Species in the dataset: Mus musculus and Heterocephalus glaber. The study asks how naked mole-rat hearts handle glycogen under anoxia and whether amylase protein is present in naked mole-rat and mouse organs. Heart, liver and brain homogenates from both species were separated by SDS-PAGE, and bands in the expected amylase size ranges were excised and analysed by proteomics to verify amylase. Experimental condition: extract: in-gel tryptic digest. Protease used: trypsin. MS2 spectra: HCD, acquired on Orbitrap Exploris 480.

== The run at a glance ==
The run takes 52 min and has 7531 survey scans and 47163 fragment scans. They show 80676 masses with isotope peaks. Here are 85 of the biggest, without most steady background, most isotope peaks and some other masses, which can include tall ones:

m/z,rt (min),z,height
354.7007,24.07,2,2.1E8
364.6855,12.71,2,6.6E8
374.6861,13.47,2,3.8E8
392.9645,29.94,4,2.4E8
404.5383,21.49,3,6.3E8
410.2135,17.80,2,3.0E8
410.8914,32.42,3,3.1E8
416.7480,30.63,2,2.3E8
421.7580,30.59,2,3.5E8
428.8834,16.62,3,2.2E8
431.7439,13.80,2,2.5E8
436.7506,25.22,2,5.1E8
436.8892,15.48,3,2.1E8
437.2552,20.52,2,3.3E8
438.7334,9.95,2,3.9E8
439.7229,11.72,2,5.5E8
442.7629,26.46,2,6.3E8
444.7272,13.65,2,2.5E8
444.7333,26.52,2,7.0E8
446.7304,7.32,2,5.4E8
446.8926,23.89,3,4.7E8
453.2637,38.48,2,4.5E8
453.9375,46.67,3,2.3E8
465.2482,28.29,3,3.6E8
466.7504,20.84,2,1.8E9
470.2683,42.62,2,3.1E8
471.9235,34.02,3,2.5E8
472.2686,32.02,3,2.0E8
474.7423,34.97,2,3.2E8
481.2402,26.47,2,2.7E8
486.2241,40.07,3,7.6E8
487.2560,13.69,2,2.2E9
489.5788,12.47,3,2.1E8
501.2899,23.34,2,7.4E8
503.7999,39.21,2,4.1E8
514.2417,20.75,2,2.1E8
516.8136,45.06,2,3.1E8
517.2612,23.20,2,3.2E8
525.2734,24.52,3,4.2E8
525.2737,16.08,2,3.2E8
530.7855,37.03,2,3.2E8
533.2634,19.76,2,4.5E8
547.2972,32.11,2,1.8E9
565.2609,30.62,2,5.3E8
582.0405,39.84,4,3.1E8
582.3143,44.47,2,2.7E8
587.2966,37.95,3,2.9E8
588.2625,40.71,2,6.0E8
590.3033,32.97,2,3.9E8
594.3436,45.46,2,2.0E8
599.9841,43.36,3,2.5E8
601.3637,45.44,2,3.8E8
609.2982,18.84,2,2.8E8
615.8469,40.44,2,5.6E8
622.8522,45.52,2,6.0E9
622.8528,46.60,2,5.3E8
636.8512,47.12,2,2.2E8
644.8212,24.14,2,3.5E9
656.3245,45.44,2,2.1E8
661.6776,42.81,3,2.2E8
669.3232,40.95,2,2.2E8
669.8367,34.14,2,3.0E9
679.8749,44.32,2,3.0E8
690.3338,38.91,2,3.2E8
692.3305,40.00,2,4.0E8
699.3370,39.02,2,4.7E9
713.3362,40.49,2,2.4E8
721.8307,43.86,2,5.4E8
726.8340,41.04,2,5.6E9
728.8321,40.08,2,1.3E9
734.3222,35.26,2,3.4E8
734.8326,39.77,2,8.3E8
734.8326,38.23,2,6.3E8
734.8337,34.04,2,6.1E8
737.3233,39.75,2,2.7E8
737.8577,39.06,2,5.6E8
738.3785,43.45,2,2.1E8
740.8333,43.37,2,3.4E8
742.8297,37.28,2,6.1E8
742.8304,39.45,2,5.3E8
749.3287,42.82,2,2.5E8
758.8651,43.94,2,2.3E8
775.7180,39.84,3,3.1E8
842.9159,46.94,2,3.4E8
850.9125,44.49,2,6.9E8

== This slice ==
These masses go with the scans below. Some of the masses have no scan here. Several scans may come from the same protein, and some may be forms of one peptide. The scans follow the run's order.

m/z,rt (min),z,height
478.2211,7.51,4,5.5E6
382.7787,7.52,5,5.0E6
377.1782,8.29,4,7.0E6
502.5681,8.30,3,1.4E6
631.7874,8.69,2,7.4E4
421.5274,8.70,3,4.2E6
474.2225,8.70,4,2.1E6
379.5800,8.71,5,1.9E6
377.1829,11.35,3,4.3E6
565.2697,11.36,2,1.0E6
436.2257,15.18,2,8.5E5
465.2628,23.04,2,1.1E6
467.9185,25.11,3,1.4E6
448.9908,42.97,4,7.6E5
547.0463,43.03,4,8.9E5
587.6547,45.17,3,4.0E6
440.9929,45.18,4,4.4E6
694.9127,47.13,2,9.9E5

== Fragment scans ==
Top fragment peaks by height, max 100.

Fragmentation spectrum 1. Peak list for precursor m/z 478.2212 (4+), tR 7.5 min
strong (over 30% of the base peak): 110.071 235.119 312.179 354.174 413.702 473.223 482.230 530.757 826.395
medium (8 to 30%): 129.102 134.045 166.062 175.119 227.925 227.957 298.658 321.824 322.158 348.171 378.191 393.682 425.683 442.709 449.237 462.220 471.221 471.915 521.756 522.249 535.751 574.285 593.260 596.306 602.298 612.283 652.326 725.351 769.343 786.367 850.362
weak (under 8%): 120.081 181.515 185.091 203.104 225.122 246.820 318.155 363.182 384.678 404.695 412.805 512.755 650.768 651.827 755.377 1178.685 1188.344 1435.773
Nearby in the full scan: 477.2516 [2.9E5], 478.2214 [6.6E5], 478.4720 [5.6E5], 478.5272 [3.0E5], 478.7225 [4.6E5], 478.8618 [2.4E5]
Top candidate: M[+15.9949]EKDKSDPHTEFHHR, 99%
Source protein: Cytochrome P450 (LOC101700457, A0AAX6QGW8, Heterocephalus glaber)
Peak assignments: 175.119: y1+ | 312.179: y2+ | 449.237: y3+ | 225.122: y3++ | 596.306: y4+ | 298.658: y4++ | 725.351: y5+ | 826.395: y6+ | 413.702: y6++ | 482.230: y7++ | 321.824: y7+++ | 530.757: y8++ | 354.174: y8+++ | 850.362: b7+ | 425.683: b7++ | 593.260: b10++ | 404.695: y6-H2O++ | 473.223: y7-H2O++ | 521.756: y8-H2O++ | 522.249: y8-NH3++ | 786.367: b7-CH4SO+ | 462.220: prec-CH4SO++++ | 235.119: int(PH) | 110.071: immonium H | 120.081: immonium F | 322.158: y7+++ isotope

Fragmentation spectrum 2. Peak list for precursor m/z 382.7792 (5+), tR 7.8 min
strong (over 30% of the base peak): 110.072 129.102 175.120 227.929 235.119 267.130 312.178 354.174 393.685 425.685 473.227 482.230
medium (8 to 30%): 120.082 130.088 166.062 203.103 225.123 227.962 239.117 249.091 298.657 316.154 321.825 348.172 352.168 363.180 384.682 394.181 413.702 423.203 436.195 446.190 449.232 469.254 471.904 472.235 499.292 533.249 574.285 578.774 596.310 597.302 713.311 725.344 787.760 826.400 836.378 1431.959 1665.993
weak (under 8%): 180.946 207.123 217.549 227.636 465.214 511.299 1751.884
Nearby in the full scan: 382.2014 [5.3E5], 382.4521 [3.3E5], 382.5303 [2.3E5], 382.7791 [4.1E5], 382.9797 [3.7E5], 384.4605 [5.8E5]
The same neutral mass as scan 1, in a different charge state and at about the same time. Shared peaks include that scan's y4+, y4++, y5+, y6+, y6++, y7++, y7+++ and y8+++.
Top candidate: M[+15.9949]EKDKSDPHTEFHHR, 99%
Source protein: Cytochrome P450 (LOC101700457, A0AAX6QGW8, Heterocephalus glaber)
Peak assignments: 175.120: y1+ | 312.178: y2+ | 449.232: y3+ | 225.123: y3++ | 596.310: y4+ | 298.657: y4++ | 725.344: y5+ | 363.180: y5++ | 826.400: y6+ | 413.702: y6++ | 482.230: y7++ | 321.825: y7+++ | 354.174: y8+++ | 425.685: b7++ | 473.227: y7-H2O++ | 465.214: b8-H2O++ | 249.091: a2+ | 207.123: int(PH-CO) | 235.119: int(PH) | 446.190: int(DKSD) | 110.072: immonium H | 120.082: immonium F

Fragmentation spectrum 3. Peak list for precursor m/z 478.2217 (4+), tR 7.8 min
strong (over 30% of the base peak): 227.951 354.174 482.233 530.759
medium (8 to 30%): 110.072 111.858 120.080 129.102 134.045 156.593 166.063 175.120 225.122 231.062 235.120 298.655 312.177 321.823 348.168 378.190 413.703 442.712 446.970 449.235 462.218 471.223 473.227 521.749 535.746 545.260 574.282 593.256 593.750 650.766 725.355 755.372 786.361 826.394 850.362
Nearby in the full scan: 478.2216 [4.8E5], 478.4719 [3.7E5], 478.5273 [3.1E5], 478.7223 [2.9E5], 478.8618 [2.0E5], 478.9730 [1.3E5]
The same neutral mass as scan 2, at another charge and at about the same time. Recurring here: scan 2's y3++, y4++, y5+, y6+, y6++, y7++, y7+++ and y8+++.
Top candidate: M[+15.9949]EKDKSDPHTEFHHR, 99%
Source protein: Cytochrome P450 (LOC101700457, A0AAX6QGW8, Heterocephalus glaber)
Peak assignments: 175.120: y1+ | 312.177: y2+ | 156.593: y2++ | 449.235: y3+ | 225.122: y3++ | 298.655: y4++ | 725.355: y5+ | 826.394: y6+ | 413.703: y6++ | 482.233: y7++ | 321.823: y7+++ | 530.759: y8++ | 354.174: y8+++ | 545.260: y13+++ | 850.362: b7+ | 593.256: b10++ | 473.227: y7-H2O++ | 521.749: y8-H2O++ | 786.361: b7-CH4SO+ | 462.218: prec-CH4SO++++ | 235.120: int(PH) | 110.072: immonium H | 120.080: immonium F

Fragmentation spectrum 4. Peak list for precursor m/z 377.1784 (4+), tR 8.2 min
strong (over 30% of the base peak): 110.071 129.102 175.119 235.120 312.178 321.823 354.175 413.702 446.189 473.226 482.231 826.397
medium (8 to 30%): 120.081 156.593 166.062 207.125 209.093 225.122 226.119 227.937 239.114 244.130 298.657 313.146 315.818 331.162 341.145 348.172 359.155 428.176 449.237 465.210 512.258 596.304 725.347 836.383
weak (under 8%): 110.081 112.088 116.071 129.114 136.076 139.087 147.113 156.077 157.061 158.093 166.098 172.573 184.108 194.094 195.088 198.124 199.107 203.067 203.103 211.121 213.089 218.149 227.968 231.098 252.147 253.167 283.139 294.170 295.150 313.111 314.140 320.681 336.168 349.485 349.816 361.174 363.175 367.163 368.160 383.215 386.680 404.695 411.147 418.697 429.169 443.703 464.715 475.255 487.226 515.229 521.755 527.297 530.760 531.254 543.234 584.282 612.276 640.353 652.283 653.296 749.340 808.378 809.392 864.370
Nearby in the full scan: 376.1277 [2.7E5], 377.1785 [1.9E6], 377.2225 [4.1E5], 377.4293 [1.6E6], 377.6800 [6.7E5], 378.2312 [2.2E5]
Compared with scan 1, this peptide measures about 404.17 Da lighter. Recurring here: scan 1's y4++, y5+, y6+, y6++, y7++, y7+++, y8++ and y8+++. Moved by the same mass: scan 1's b7+ to 446.189 (b4+ here).
Top candidate: DKSDPHTEFHHR, 98%
Source protein: Cytochrome P450 (LOC101700457, A0AAX6QGW8, Heterocephalus glaber)
Peak assignments: 175.119: y1+ | 312.178: y2+ | 156.593: y2++ | 449.237: y3+ | 225.122: y3++ | 596.304: y4+ | 298.657: y4++ | 725.347: y5+ | 363.175: y5++ | 826.397: y6+ | 413.702: y6++ | 482.231: y7++ | 321.823: y7+++ | 530.760: y8++ | 354.175: y8+++ | 244.130: b2+ | 331.162: b3+ | 446.189: b4+ | 158.093: y1-NH3+ | 294.170: y2-H2O+ | 295.150: y2-NH3+ | 808.378: y6-H2O+ | 404.695: y6-H2O++ | 473.226: y7-H2O++ | 521.755: y8-H2O++ | 226.119: b2-H2O+ | 428.176: b4-H2O+ | 203.067: int(SD) | 203.103: int(TE-CO) | 207.125: int(PH-CO) | 211.121: int(HT-CO) | 213.089: int(DP) | 231.098: int(TE) | 235.120: int(PH) | 239.114: int(HT) | 336.168: int(PHT) | 368.160: int(HTE) | 465.210: int(PHTE) | 515.229: int(HTEF) | 612.276: int(PHTEF) | 749.340: int(PHTEFH) | 110.071: immonium H | 112.088: immonium R-NH3 | 120.081: immonium F | 129.114: immonium R

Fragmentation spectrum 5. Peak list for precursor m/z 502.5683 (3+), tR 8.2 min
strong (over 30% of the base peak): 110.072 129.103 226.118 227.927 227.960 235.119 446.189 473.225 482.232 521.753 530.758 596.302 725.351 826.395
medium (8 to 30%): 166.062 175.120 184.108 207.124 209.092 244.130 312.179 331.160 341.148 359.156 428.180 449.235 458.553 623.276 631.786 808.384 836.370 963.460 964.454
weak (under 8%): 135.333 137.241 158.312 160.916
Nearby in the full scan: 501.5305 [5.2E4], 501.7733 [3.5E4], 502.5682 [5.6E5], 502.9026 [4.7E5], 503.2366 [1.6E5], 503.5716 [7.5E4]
The same neutral mass as scan 4, in a different charge state and at about the same time. The peaks in common include that scan's y1+, y2+, y3+, y4+, y5+, y6+, y7++ and y8++.
Top candidate: DKSDPHTEFHHR, 99%
Source protein: Cytochrome P450 (LOC101700457, A0AAX6QGW8, Heterocephalus glaber)
Peak assignments: 175.120: y1+ | 312.179: y2+ | 449.235: y3+ | 596.302: y4+ | 725.351: y5+ | 826.395: y6+ | 963.460: y7+ | 482.232: y7++ | 530.758: y8++ | 631.786: y10++ | 244.130: b2+ | 331.160: b3+ | 446.189: b4+ | 808.384: y6-H2O+ | 473.225: y7-H2O++ | 521.753: y8-H2O++ | 623.276: y10-NH3++ | 226.118: b2-H2O+ | 428.180: b4-H2O+ | 207.124: int(PH-CO) | 235.119: int(PH) | 110.072: immonium H

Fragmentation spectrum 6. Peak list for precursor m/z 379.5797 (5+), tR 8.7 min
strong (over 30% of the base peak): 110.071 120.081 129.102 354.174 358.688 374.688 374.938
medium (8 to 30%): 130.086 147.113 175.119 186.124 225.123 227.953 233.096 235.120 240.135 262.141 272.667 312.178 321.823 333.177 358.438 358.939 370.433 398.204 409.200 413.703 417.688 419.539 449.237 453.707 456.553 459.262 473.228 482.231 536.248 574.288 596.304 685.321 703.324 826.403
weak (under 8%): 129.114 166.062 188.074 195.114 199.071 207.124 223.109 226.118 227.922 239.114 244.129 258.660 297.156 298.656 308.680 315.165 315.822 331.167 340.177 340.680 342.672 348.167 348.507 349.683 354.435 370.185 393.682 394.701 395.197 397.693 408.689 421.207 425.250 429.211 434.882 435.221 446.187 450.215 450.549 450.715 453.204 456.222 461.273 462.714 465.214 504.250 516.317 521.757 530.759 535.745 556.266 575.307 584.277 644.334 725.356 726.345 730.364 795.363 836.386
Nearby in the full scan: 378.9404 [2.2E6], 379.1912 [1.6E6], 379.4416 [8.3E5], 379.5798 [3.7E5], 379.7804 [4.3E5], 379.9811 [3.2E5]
Against scan 1, this peptide measures about 15.99 Da lighter. Recurring here: that scan's y4++, y5+, y6+, y6++, y7++, y7+++, y8++ and y8+++. Shifted by that mass, divided by the ion's charge: scan 1's b7++ to 417.688.
Top candidate: MEKDKSDPHTEFHHR, 99%
Source protein: Cytochrome P450 (LOC101700457, A0AAX6QGW8, Heterocephalus glaber)
Peak assignments: 175.119: y1+ | 312.178: y2+ | 449.237: y3+ | 225.123: y3++ | 596.304: y4+ | 298.656: y4++ | 725.356: y5+ | 826.403: y6+ | 413.703: y6++ | 482.231: y7++ | 321.823: y7+++ | 530.759: y8++ | 354.174: y8+++ | 417.688: b7++ | 473.228: y7-H2O++ | 521.757: y8-H2O++ | 233.096: a2+ | 446.187: int(DKSD) | 110.071: immonium H | 120.081: immonium F | 129.114: immonium R

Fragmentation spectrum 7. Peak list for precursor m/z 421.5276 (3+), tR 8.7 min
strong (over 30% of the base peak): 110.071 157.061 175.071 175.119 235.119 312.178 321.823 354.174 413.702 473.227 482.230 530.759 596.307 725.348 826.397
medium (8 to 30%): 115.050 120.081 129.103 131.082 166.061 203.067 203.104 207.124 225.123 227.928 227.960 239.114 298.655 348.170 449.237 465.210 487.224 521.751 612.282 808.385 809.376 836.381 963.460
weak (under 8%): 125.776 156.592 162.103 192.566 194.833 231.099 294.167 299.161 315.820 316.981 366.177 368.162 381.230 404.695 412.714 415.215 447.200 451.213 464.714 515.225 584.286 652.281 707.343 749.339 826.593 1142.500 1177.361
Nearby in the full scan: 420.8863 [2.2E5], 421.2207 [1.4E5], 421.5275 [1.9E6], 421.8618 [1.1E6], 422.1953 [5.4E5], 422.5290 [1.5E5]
Against scan 5, the neutral mass is about 243.12 Da lighter. Shared peaks include that scan's y2+, y3+, y4+, y5+, y6+, y7+, y7++ and y8++. Shifted by that mass: that scan's b4+ to 203.067 (b2+ here).
Top candidate: SDPHTEFHHR, 99%
Source protein: Cytochrome P450 (LOC101700457, A0AAX6QGW8, Heterocephalus glaber)
Peak assignments: 175.119: y1+ | 312.178: y2+ | 156.592: y2++ | 449.237: y3+ | 225.123: y3++ | 596.307: y4+ | 298.655: y4++ | 725.348: y5+ | 826.397: y6+ | 413.702: y6++ | 963.460: y7+ | 482.230: y7++ | 321.823: y7+++ | 530.759: y8++ | 203.067: b2+ | 294.167: y2-H2O+ | 707.343: y5-H2O+ | 354.174: y5-H2O++ | 808.385: y6-H2O+ | 809.376: y6-NH3+ | 404.695: y6-H2O++ | 473.227: y7-H2O++ | 521.751: y8-H2O++ | 175.071: a2+ | 203.104: int(TE-CO) | 207.124: int(PH-CO) | 231.099: int(TE) | 235.119: int(PH) | 239.114: int(HT) | 465.210: int(PHTE) | 515.225: int(HTEF) | 612.282: int(PHTEF) | 749.339: int(PHTEFH) | 110.071: immonium H | 120.081: immonium F

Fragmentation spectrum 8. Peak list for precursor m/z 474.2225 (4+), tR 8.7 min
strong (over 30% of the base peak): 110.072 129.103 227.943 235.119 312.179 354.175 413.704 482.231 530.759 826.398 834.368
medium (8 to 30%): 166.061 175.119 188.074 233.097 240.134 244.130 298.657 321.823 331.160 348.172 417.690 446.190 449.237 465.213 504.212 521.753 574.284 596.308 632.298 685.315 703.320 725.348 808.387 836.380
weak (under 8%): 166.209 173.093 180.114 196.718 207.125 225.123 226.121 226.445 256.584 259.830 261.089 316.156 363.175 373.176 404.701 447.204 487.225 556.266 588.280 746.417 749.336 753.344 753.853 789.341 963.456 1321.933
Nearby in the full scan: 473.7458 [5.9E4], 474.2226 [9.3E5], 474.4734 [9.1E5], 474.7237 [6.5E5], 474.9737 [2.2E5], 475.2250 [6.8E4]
Same neutral mass as scan 6, in a different charge state and at about the same time. The peaks in common include that scan's y4++, y5+, y6+, y6++, y7++, y7+++, y8++ and y8+++.
Top candidate: MEKDKSDPHTEFHHR, 99%
Source protein: Cytochrome P450 (LOC101700457, A0AAX6QGW8, Heterocephalus glaber)
Peak assignments: 175.119: y1+ | 312.179: y2+ | 449.237: y3+ | 225.123: y3++ | 596.308: y4+ | 298.657: y4++ | 725.348: y5+ | 363.175: y5++ | 826.398: y6+ | 413.704: y6++ | 963.456: y7+ | 482.231: y7++ | 321.823: y7+++ | 530.759: y8++ | 354.175: y8+++ | 588.280: y9++ | 753.344: y12++ | 261.089: b2+ | 504.212: b4+ | 834.368: b7+ | 417.690: b7++ | 808.387: y6-H2O+ | 404.701: y6-H2O++ | 521.753: y8-H2O++ | 233.097: a2+ | 207.125: int(PH-CO) | 235.119: int(PH) | 244.130: int(KD) | 331.160: int(DKS) | 446.190: int(DKSD) | 465.213: int(PHTE) | 749.336: int(PHTEFH) | 110.072: immonium H | 753.853: y12++ isotope

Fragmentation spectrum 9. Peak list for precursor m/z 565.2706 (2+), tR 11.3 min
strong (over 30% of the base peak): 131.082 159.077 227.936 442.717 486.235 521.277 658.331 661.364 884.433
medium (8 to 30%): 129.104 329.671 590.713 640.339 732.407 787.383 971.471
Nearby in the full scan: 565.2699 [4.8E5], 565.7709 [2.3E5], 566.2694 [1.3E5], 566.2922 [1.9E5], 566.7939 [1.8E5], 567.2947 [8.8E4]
Top candidate: SASPEHTC[+57.0215]IK, 99%
Source protein: medium-chain acyl-CoA ligase (Acsm1, G5B4E7, Heterocephalus glaber)
Peak assignments: 521.277: y4+ | 658.331: y5+ | 329.671: y5++ | 787.383: y6+ | 884.433: y7+ | 442.717: y7++ | 971.471: y8+ | 486.235: y8++ | 159.077: b2+ | 129.104: y1-H2O+ | 131.082: a2+

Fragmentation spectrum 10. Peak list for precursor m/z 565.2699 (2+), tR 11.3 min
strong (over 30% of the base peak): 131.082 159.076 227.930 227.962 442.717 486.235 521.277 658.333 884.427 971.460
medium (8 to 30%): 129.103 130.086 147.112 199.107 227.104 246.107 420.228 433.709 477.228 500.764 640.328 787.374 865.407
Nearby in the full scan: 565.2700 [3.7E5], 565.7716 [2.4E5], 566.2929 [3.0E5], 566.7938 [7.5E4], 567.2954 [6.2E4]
Same precursor as scan 9 and at about the same time. Recurring here: that scan's b2+, y4+, y5+, y6+, y7+, y7++, y8+ and y8++.
Top candidate: SASPEHTC[+57.0215]IK, 99%
Source protein: medium-chain acyl-CoA ligase (Acsm1, G5B4E7, Heterocephalus glaber)
Peak assignments: 147.112: y1+ | 420.228: y3+ | 521.277: y4+ | 658.333: y5+ | 787.374: y6+ | 884.427: y7+ | 442.717: y7++ | 971.460: y8+ | 486.235: y8++ | 159.076: b2+ | 246.107: b3+ | 129.103: y1-H2O+ | 130.086: y1-NH3+ | 640.328: y5-H2O+ | 433.709: y7-H2O++ | 477.228: y8-H2O++ | 131.082: a2+ | 199.107: int(PE-CO) | 227.104: int(PE)

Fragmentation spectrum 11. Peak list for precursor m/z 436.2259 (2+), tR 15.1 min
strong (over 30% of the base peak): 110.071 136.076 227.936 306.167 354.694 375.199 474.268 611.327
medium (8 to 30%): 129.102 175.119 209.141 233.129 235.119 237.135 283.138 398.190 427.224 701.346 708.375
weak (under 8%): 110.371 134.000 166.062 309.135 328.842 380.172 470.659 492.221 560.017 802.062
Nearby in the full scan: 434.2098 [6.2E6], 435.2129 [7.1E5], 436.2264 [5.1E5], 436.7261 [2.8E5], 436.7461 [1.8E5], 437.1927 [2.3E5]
Top candidate: YPHVAER, 90%
Source protein: Cytochrome P450 (LOC101700457, A0AAX6QGW8, Heterocephalus glaber)
Peak assignments: 175.119: y1+ | 375.199: y3+ | 474.268: y4+ | 611.327: y5+ | 306.167: y5++ | 708.375: y6+ | 354.694: y6++ | 380.172: b3-H2O+ | 233.129: a2+ | 427.224: prec-H2O++ | 209.141: int(HV-CO) | 235.119: int(PH) | 237.135: int(HV) | 110.071: immonium H | 136.076: immonium Y

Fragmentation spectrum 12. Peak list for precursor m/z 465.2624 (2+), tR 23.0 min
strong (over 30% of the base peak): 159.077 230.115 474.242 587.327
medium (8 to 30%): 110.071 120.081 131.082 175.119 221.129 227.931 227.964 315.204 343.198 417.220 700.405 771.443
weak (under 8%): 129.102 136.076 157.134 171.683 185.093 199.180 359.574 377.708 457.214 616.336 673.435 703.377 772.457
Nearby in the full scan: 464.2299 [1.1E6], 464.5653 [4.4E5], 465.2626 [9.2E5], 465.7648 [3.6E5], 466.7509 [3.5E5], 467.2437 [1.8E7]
Top candidate: SAALLGGGQR, 99%
Source protein: Propionyl-CoA carboxylase beta chain, mitochondrial (Pccb, A0AAX6S0U5, Heterocephalus glaber)
Peak assignments: 175.119: y1+ | 417.220: y4+ | 474.242: y5+ | 587.327: y6+ | 700.405: y7+ | 771.443: y8+ | 159.077: b2+ | 230.115: b3+ | 343.198: b4+ | 457.214: y5-NH3+ | 131.082: a2+ | 315.204: a4+

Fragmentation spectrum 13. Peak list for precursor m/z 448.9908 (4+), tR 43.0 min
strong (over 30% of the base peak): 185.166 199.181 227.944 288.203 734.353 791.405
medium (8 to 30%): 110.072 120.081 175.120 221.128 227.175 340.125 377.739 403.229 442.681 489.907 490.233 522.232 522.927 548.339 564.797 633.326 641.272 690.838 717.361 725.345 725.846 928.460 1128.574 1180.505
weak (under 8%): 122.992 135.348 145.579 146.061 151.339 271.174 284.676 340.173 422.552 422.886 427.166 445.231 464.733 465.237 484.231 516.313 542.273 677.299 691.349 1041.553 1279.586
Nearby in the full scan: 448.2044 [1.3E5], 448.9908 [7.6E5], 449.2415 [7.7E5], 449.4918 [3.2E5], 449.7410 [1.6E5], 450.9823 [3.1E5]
Top candidate: LLVSDHSLHGW[+31.9898]LDLR, 90%
Source protein: medium-chain acyl-CoA ligase (Acsm1, G5B4E7, Heterocephalus glaber)
Peak assignments: 175.120: y1+ | 288.203: y2+ | 403.229: y3+ | 516.313: y4+ | 791.405: y6+ | 928.460: y7+ | 464.733: y7++ | 1041.553: y8+ | 1128.574: y9+ | 564.797: y9++ | 633.326: y10++ | 422.552: y10+++ | 690.838: y11++ | 734.353: y12++ | 489.907: y12+++ | 522.927: y13+++ | 227.175: b2+ | 271.174: y2-NH3+ | 717.361: y5-NH3+ | 725.345: y12-H2O++ | 725.846: y12-NH3++ | 199.181: a2+ | 340.125: int(SDH) | 110.072: immonium H | 422.886: y10+++ isotope | 465.237: y7++ isotope

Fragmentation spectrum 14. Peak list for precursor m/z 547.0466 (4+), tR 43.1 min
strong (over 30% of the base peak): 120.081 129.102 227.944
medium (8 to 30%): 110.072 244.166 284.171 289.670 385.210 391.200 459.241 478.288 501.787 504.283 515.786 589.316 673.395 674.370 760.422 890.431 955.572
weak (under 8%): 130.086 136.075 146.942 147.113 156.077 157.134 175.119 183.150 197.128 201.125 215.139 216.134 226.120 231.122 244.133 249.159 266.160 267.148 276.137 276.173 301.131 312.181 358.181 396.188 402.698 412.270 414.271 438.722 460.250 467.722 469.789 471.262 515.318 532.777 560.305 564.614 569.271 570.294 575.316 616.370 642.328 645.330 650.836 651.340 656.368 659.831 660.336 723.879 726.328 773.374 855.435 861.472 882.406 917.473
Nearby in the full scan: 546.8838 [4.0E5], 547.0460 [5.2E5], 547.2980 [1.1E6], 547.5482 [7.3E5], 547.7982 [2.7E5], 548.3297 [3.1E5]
Top candidate: SKTKDPM[+15.9949]IIFFTSGTTGLPK, 99%
Source protein: medium-chain acyl-CoA ligase (Acsm1, G5B4E7, Heterocephalus glaber)
Peak assignments: 147.113: y1+ | 244.166: y2+ | 414.271: y4+ | 515.318: y5+ | 616.370: y6+ | 673.395: y7+ | 760.422: y8+ | 861.472: y9+ | 216.134: b2+ | 560.305: b5+ | 402.698: b7++ | 917.473: b8+ | 459.241: b8++ | 515.786: b9++ | 589.316: b10++ | 129.102: y1-H2O+ | 130.086: y1-NH3+ | 249.159: y5-H2O++ | 656.368: y7-NH3+ | 358.181: int(PM[+15.9949]I) | 471.262: int(PM[+15.9949]II) | 120.081: immonium F

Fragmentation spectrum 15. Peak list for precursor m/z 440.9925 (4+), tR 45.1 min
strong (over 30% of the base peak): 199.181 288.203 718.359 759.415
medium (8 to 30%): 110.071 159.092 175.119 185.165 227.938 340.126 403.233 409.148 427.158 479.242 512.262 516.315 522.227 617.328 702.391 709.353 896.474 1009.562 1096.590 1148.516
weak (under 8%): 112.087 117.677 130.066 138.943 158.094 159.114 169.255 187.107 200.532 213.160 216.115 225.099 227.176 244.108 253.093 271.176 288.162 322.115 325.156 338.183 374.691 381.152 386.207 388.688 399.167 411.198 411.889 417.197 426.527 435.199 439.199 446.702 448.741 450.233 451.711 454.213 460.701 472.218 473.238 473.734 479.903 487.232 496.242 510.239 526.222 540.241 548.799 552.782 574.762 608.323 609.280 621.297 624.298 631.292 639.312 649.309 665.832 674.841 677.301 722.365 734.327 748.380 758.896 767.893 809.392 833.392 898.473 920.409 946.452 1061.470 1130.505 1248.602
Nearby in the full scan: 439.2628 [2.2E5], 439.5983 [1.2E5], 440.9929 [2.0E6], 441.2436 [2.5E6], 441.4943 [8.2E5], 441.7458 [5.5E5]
Relative to scan 13, the neutral mass is about 31.99 Da lighter. Shared peaks include scan 13's b2+, y1+, y2+, y3+ and y4+. Moved by the same mass, divided by the ion's charge: that scan's y6+ to 759.415, y7+ to 896.474, y7++ to 448.741, y8+ to 1009.562, y9+ to 1096.590.
Top candidate: LLVSDHSLHGWLDLR, 99%
Source protein: medium-chain acyl-CoA ligase (Acsm1, G5B4E7, Heterocephalus glaber)
Peak assignments: 175.119: y1+ | 288.203: y2+ | 403.233: y3+ | 516.315: y4+ | 702.391: y5+ | 759.415: y6+ | 896.474: y7+ | 448.741: y7++ | 1009.562: y8+ | 1096.590: y9+ | 548.799: y9++ | 617.328: y10++ | 411.889: y10+++ | 674.841: y11++ | 450.233: y11+++ | 718.359: y12++ | 479.242: y12+++ | 767.893: y13++ | 512.262: y13+++ | 227.176: b2+ | 158.094: y1-NH3+ | 271.176: y2-NH3+ | 386.207: y3-NH3+ | 608.323: y10-H2O++ | 665.832: y11-H2O++ | 709.353: y12-H2O++ | 199.181: a2+ | 159.114: int(VS-CO) | 185.165: int(LV-CO) | 187.107: int(VS) | 213.160: int(LV) | 216.115: int(GW-CO) | 225.099: int(HS) | 244.108: int(GW) | 253.093: int(DH) | 322.115: int(SDH-H2O) | 338.183: int(HSL) | 340.126: int(SDH) | 427.158: int(SDHS) | 472.218: int(GWLD) | 110.071: immonium H | 112.087: immonium R-NH3 | 159.092: immonium W

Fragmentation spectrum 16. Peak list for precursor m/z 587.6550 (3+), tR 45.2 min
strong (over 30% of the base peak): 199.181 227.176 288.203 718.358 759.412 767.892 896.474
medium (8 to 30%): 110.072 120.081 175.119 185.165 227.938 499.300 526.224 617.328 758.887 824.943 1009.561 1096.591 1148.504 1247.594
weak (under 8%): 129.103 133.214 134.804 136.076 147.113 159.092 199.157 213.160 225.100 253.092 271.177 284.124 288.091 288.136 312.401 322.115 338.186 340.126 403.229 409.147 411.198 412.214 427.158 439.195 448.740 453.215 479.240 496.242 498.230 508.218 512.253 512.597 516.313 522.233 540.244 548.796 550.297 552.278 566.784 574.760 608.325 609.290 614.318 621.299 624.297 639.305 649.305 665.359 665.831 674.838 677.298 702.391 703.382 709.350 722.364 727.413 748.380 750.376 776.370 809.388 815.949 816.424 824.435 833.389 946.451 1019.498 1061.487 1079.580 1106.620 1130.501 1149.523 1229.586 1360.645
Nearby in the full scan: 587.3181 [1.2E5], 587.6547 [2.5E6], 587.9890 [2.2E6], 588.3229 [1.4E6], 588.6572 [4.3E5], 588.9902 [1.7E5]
The same neutral mass as scan 15, at another charge and at about the same time. The peaks in common include that scan's y8+, y9+, y9++, y10++, y11++, y12++, y12+++ and y13++.
Top candidate: LLVSDHSLHGWLDLR, 99%
Source protein: medium-chain acyl-CoA ligase (Acsm1, G5B4E7, Heterocephalus glaber)
Peak assignments: 175.119: y1+ | 288.203: y2+ | 403.229: y3+ | 516.313: y4+ | 702.391: y5+ | 759.412: y6+ | 896.474: y7+ | 448.740: y7++ | 1009.561: y8+ | 1096.591: y9+ | 548.796: y9++ | 617.328: y10++ | 674.838: y11++ | 718.358: y12++ | 479.240: y12+++ | 767.892: y13++ | 824.435: y14++ | 227.176: b2+ | 665.359: b6+ | 271.177: y2-NH3+ | 608.325: y10-H2O++ | 665.831: y11-H2O++ | 709.350: y12-H2O++ | 758.887: y13-H2O++ | 614.318: b11-H2O++ | 199.181: a2+ | 185.165: int(LV-CO) | 213.160: int(LV) | 225.100: int(HS) | 253.092: int(DH) | 322.115: int(SDH-H2O) | 340.126: int(SDH) | 427.158: int(SDHS) | 439.195: int(VSDH) | 110.072: immonium H | 159.092: immonium W | 824.943: y14++ isotope

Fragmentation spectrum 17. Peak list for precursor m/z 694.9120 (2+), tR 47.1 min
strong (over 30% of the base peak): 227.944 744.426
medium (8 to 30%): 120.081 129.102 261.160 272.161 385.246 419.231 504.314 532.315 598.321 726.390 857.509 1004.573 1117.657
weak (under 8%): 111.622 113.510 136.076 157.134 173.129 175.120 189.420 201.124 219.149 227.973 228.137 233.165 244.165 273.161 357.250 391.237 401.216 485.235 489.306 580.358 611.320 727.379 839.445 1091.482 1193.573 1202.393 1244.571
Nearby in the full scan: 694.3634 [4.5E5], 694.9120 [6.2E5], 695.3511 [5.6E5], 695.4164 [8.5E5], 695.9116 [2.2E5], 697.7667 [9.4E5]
Top candidate: TGIIFIPGTTQLK, 90%
Source protein: medium-chain acyl-CoA ligase (Acsm1, G5B4E7, Heterocephalus glaber)
Peak assignments: 489.306: y4+ | 744.426: y7+ | 857.509: y8+ | 1004.573: y9+ | 1117.657: y10+ | 272.161: b3+ | 385.246: b4+ | 532.315: b5+ | 129.102: y1-H2O+ | 244.165: a3+ | 357.250: a4+ | 233.165: int(IF-CO) | 261.160: int(IF) | 485.235: int(PGTTQ) | 598.321: int(PGTTQL) | 120.081: immonium F

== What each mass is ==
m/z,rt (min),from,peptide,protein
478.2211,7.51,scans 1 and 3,M[+15.9949]EKDKSDPHTEFHHR,Cytochrome P450 (A0AAX6QGW8)
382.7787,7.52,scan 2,M[+15.9949]EKDKSDPHTEFHHR,Cytochrome P450 (A0AAX6QGW8)
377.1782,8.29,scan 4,DKSDPHTEFHHR,Cytochrome P450 (A0AAX6QGW8)
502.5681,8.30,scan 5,DKSDPHTEFHHR,Cytochrome P450 (A0AAX6QGW8)
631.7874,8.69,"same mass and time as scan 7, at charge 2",SDPHTEFHHR,Cytochrome P450 (A0AAX6QGW8)
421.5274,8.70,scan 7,SDPHTEFHHR,Cytochrome P450 (A0AAX6QGW8)
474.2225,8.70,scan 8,MEKDKSDPHTEFHHR,Cytochrome P450 (A0AAX6QGW8)
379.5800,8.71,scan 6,MEKDKSDPHTEFHHR,Cytochrome P450 (A0AAX6QGW8)
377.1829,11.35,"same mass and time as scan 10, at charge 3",SASPEHTC[+57.0215]IK,Acsm1
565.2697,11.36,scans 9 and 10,SASPEHTC[+57.0215]IK,Acsm1
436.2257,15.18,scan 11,YPHVAER,Cytochrome P450 (A0AAX6QGW8)
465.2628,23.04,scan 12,SAALLGGGQR,Pccb
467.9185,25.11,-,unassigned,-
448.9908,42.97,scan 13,LLVSDHSLHGW[+31.9898]LDLR,Acsm1
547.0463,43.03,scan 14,SKTKDPM[+15.9949]IIFFTSGTTGLPK,Acsm1
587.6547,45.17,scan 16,LLVSDHSLHGWLDLR,Acsm1
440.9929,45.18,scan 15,LLVSDHSLHGWLDLR,Acsm1
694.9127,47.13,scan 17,TGIIFIPGTTQLK,Acsm1

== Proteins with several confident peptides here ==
- Scans 1, 2, 3, 4, 5, 6, 7, 8 and 11: 4 peptides of Cytochrome P450 (LOC101700457, A0AAX6QGW8, Heterocephalus glaber). These scans cover residues 272-286 and 317-323 of its 451 residues.
- Scans 9, 10, 13, 14, 15, 16 and 17: 4 peptides of medium-chain acyl-CoA ligase (Acsm1, G5B4E7, Heterocephalus glaber). These scans cover residues 134-146, 186-200 and 205-234 of its 575 residues.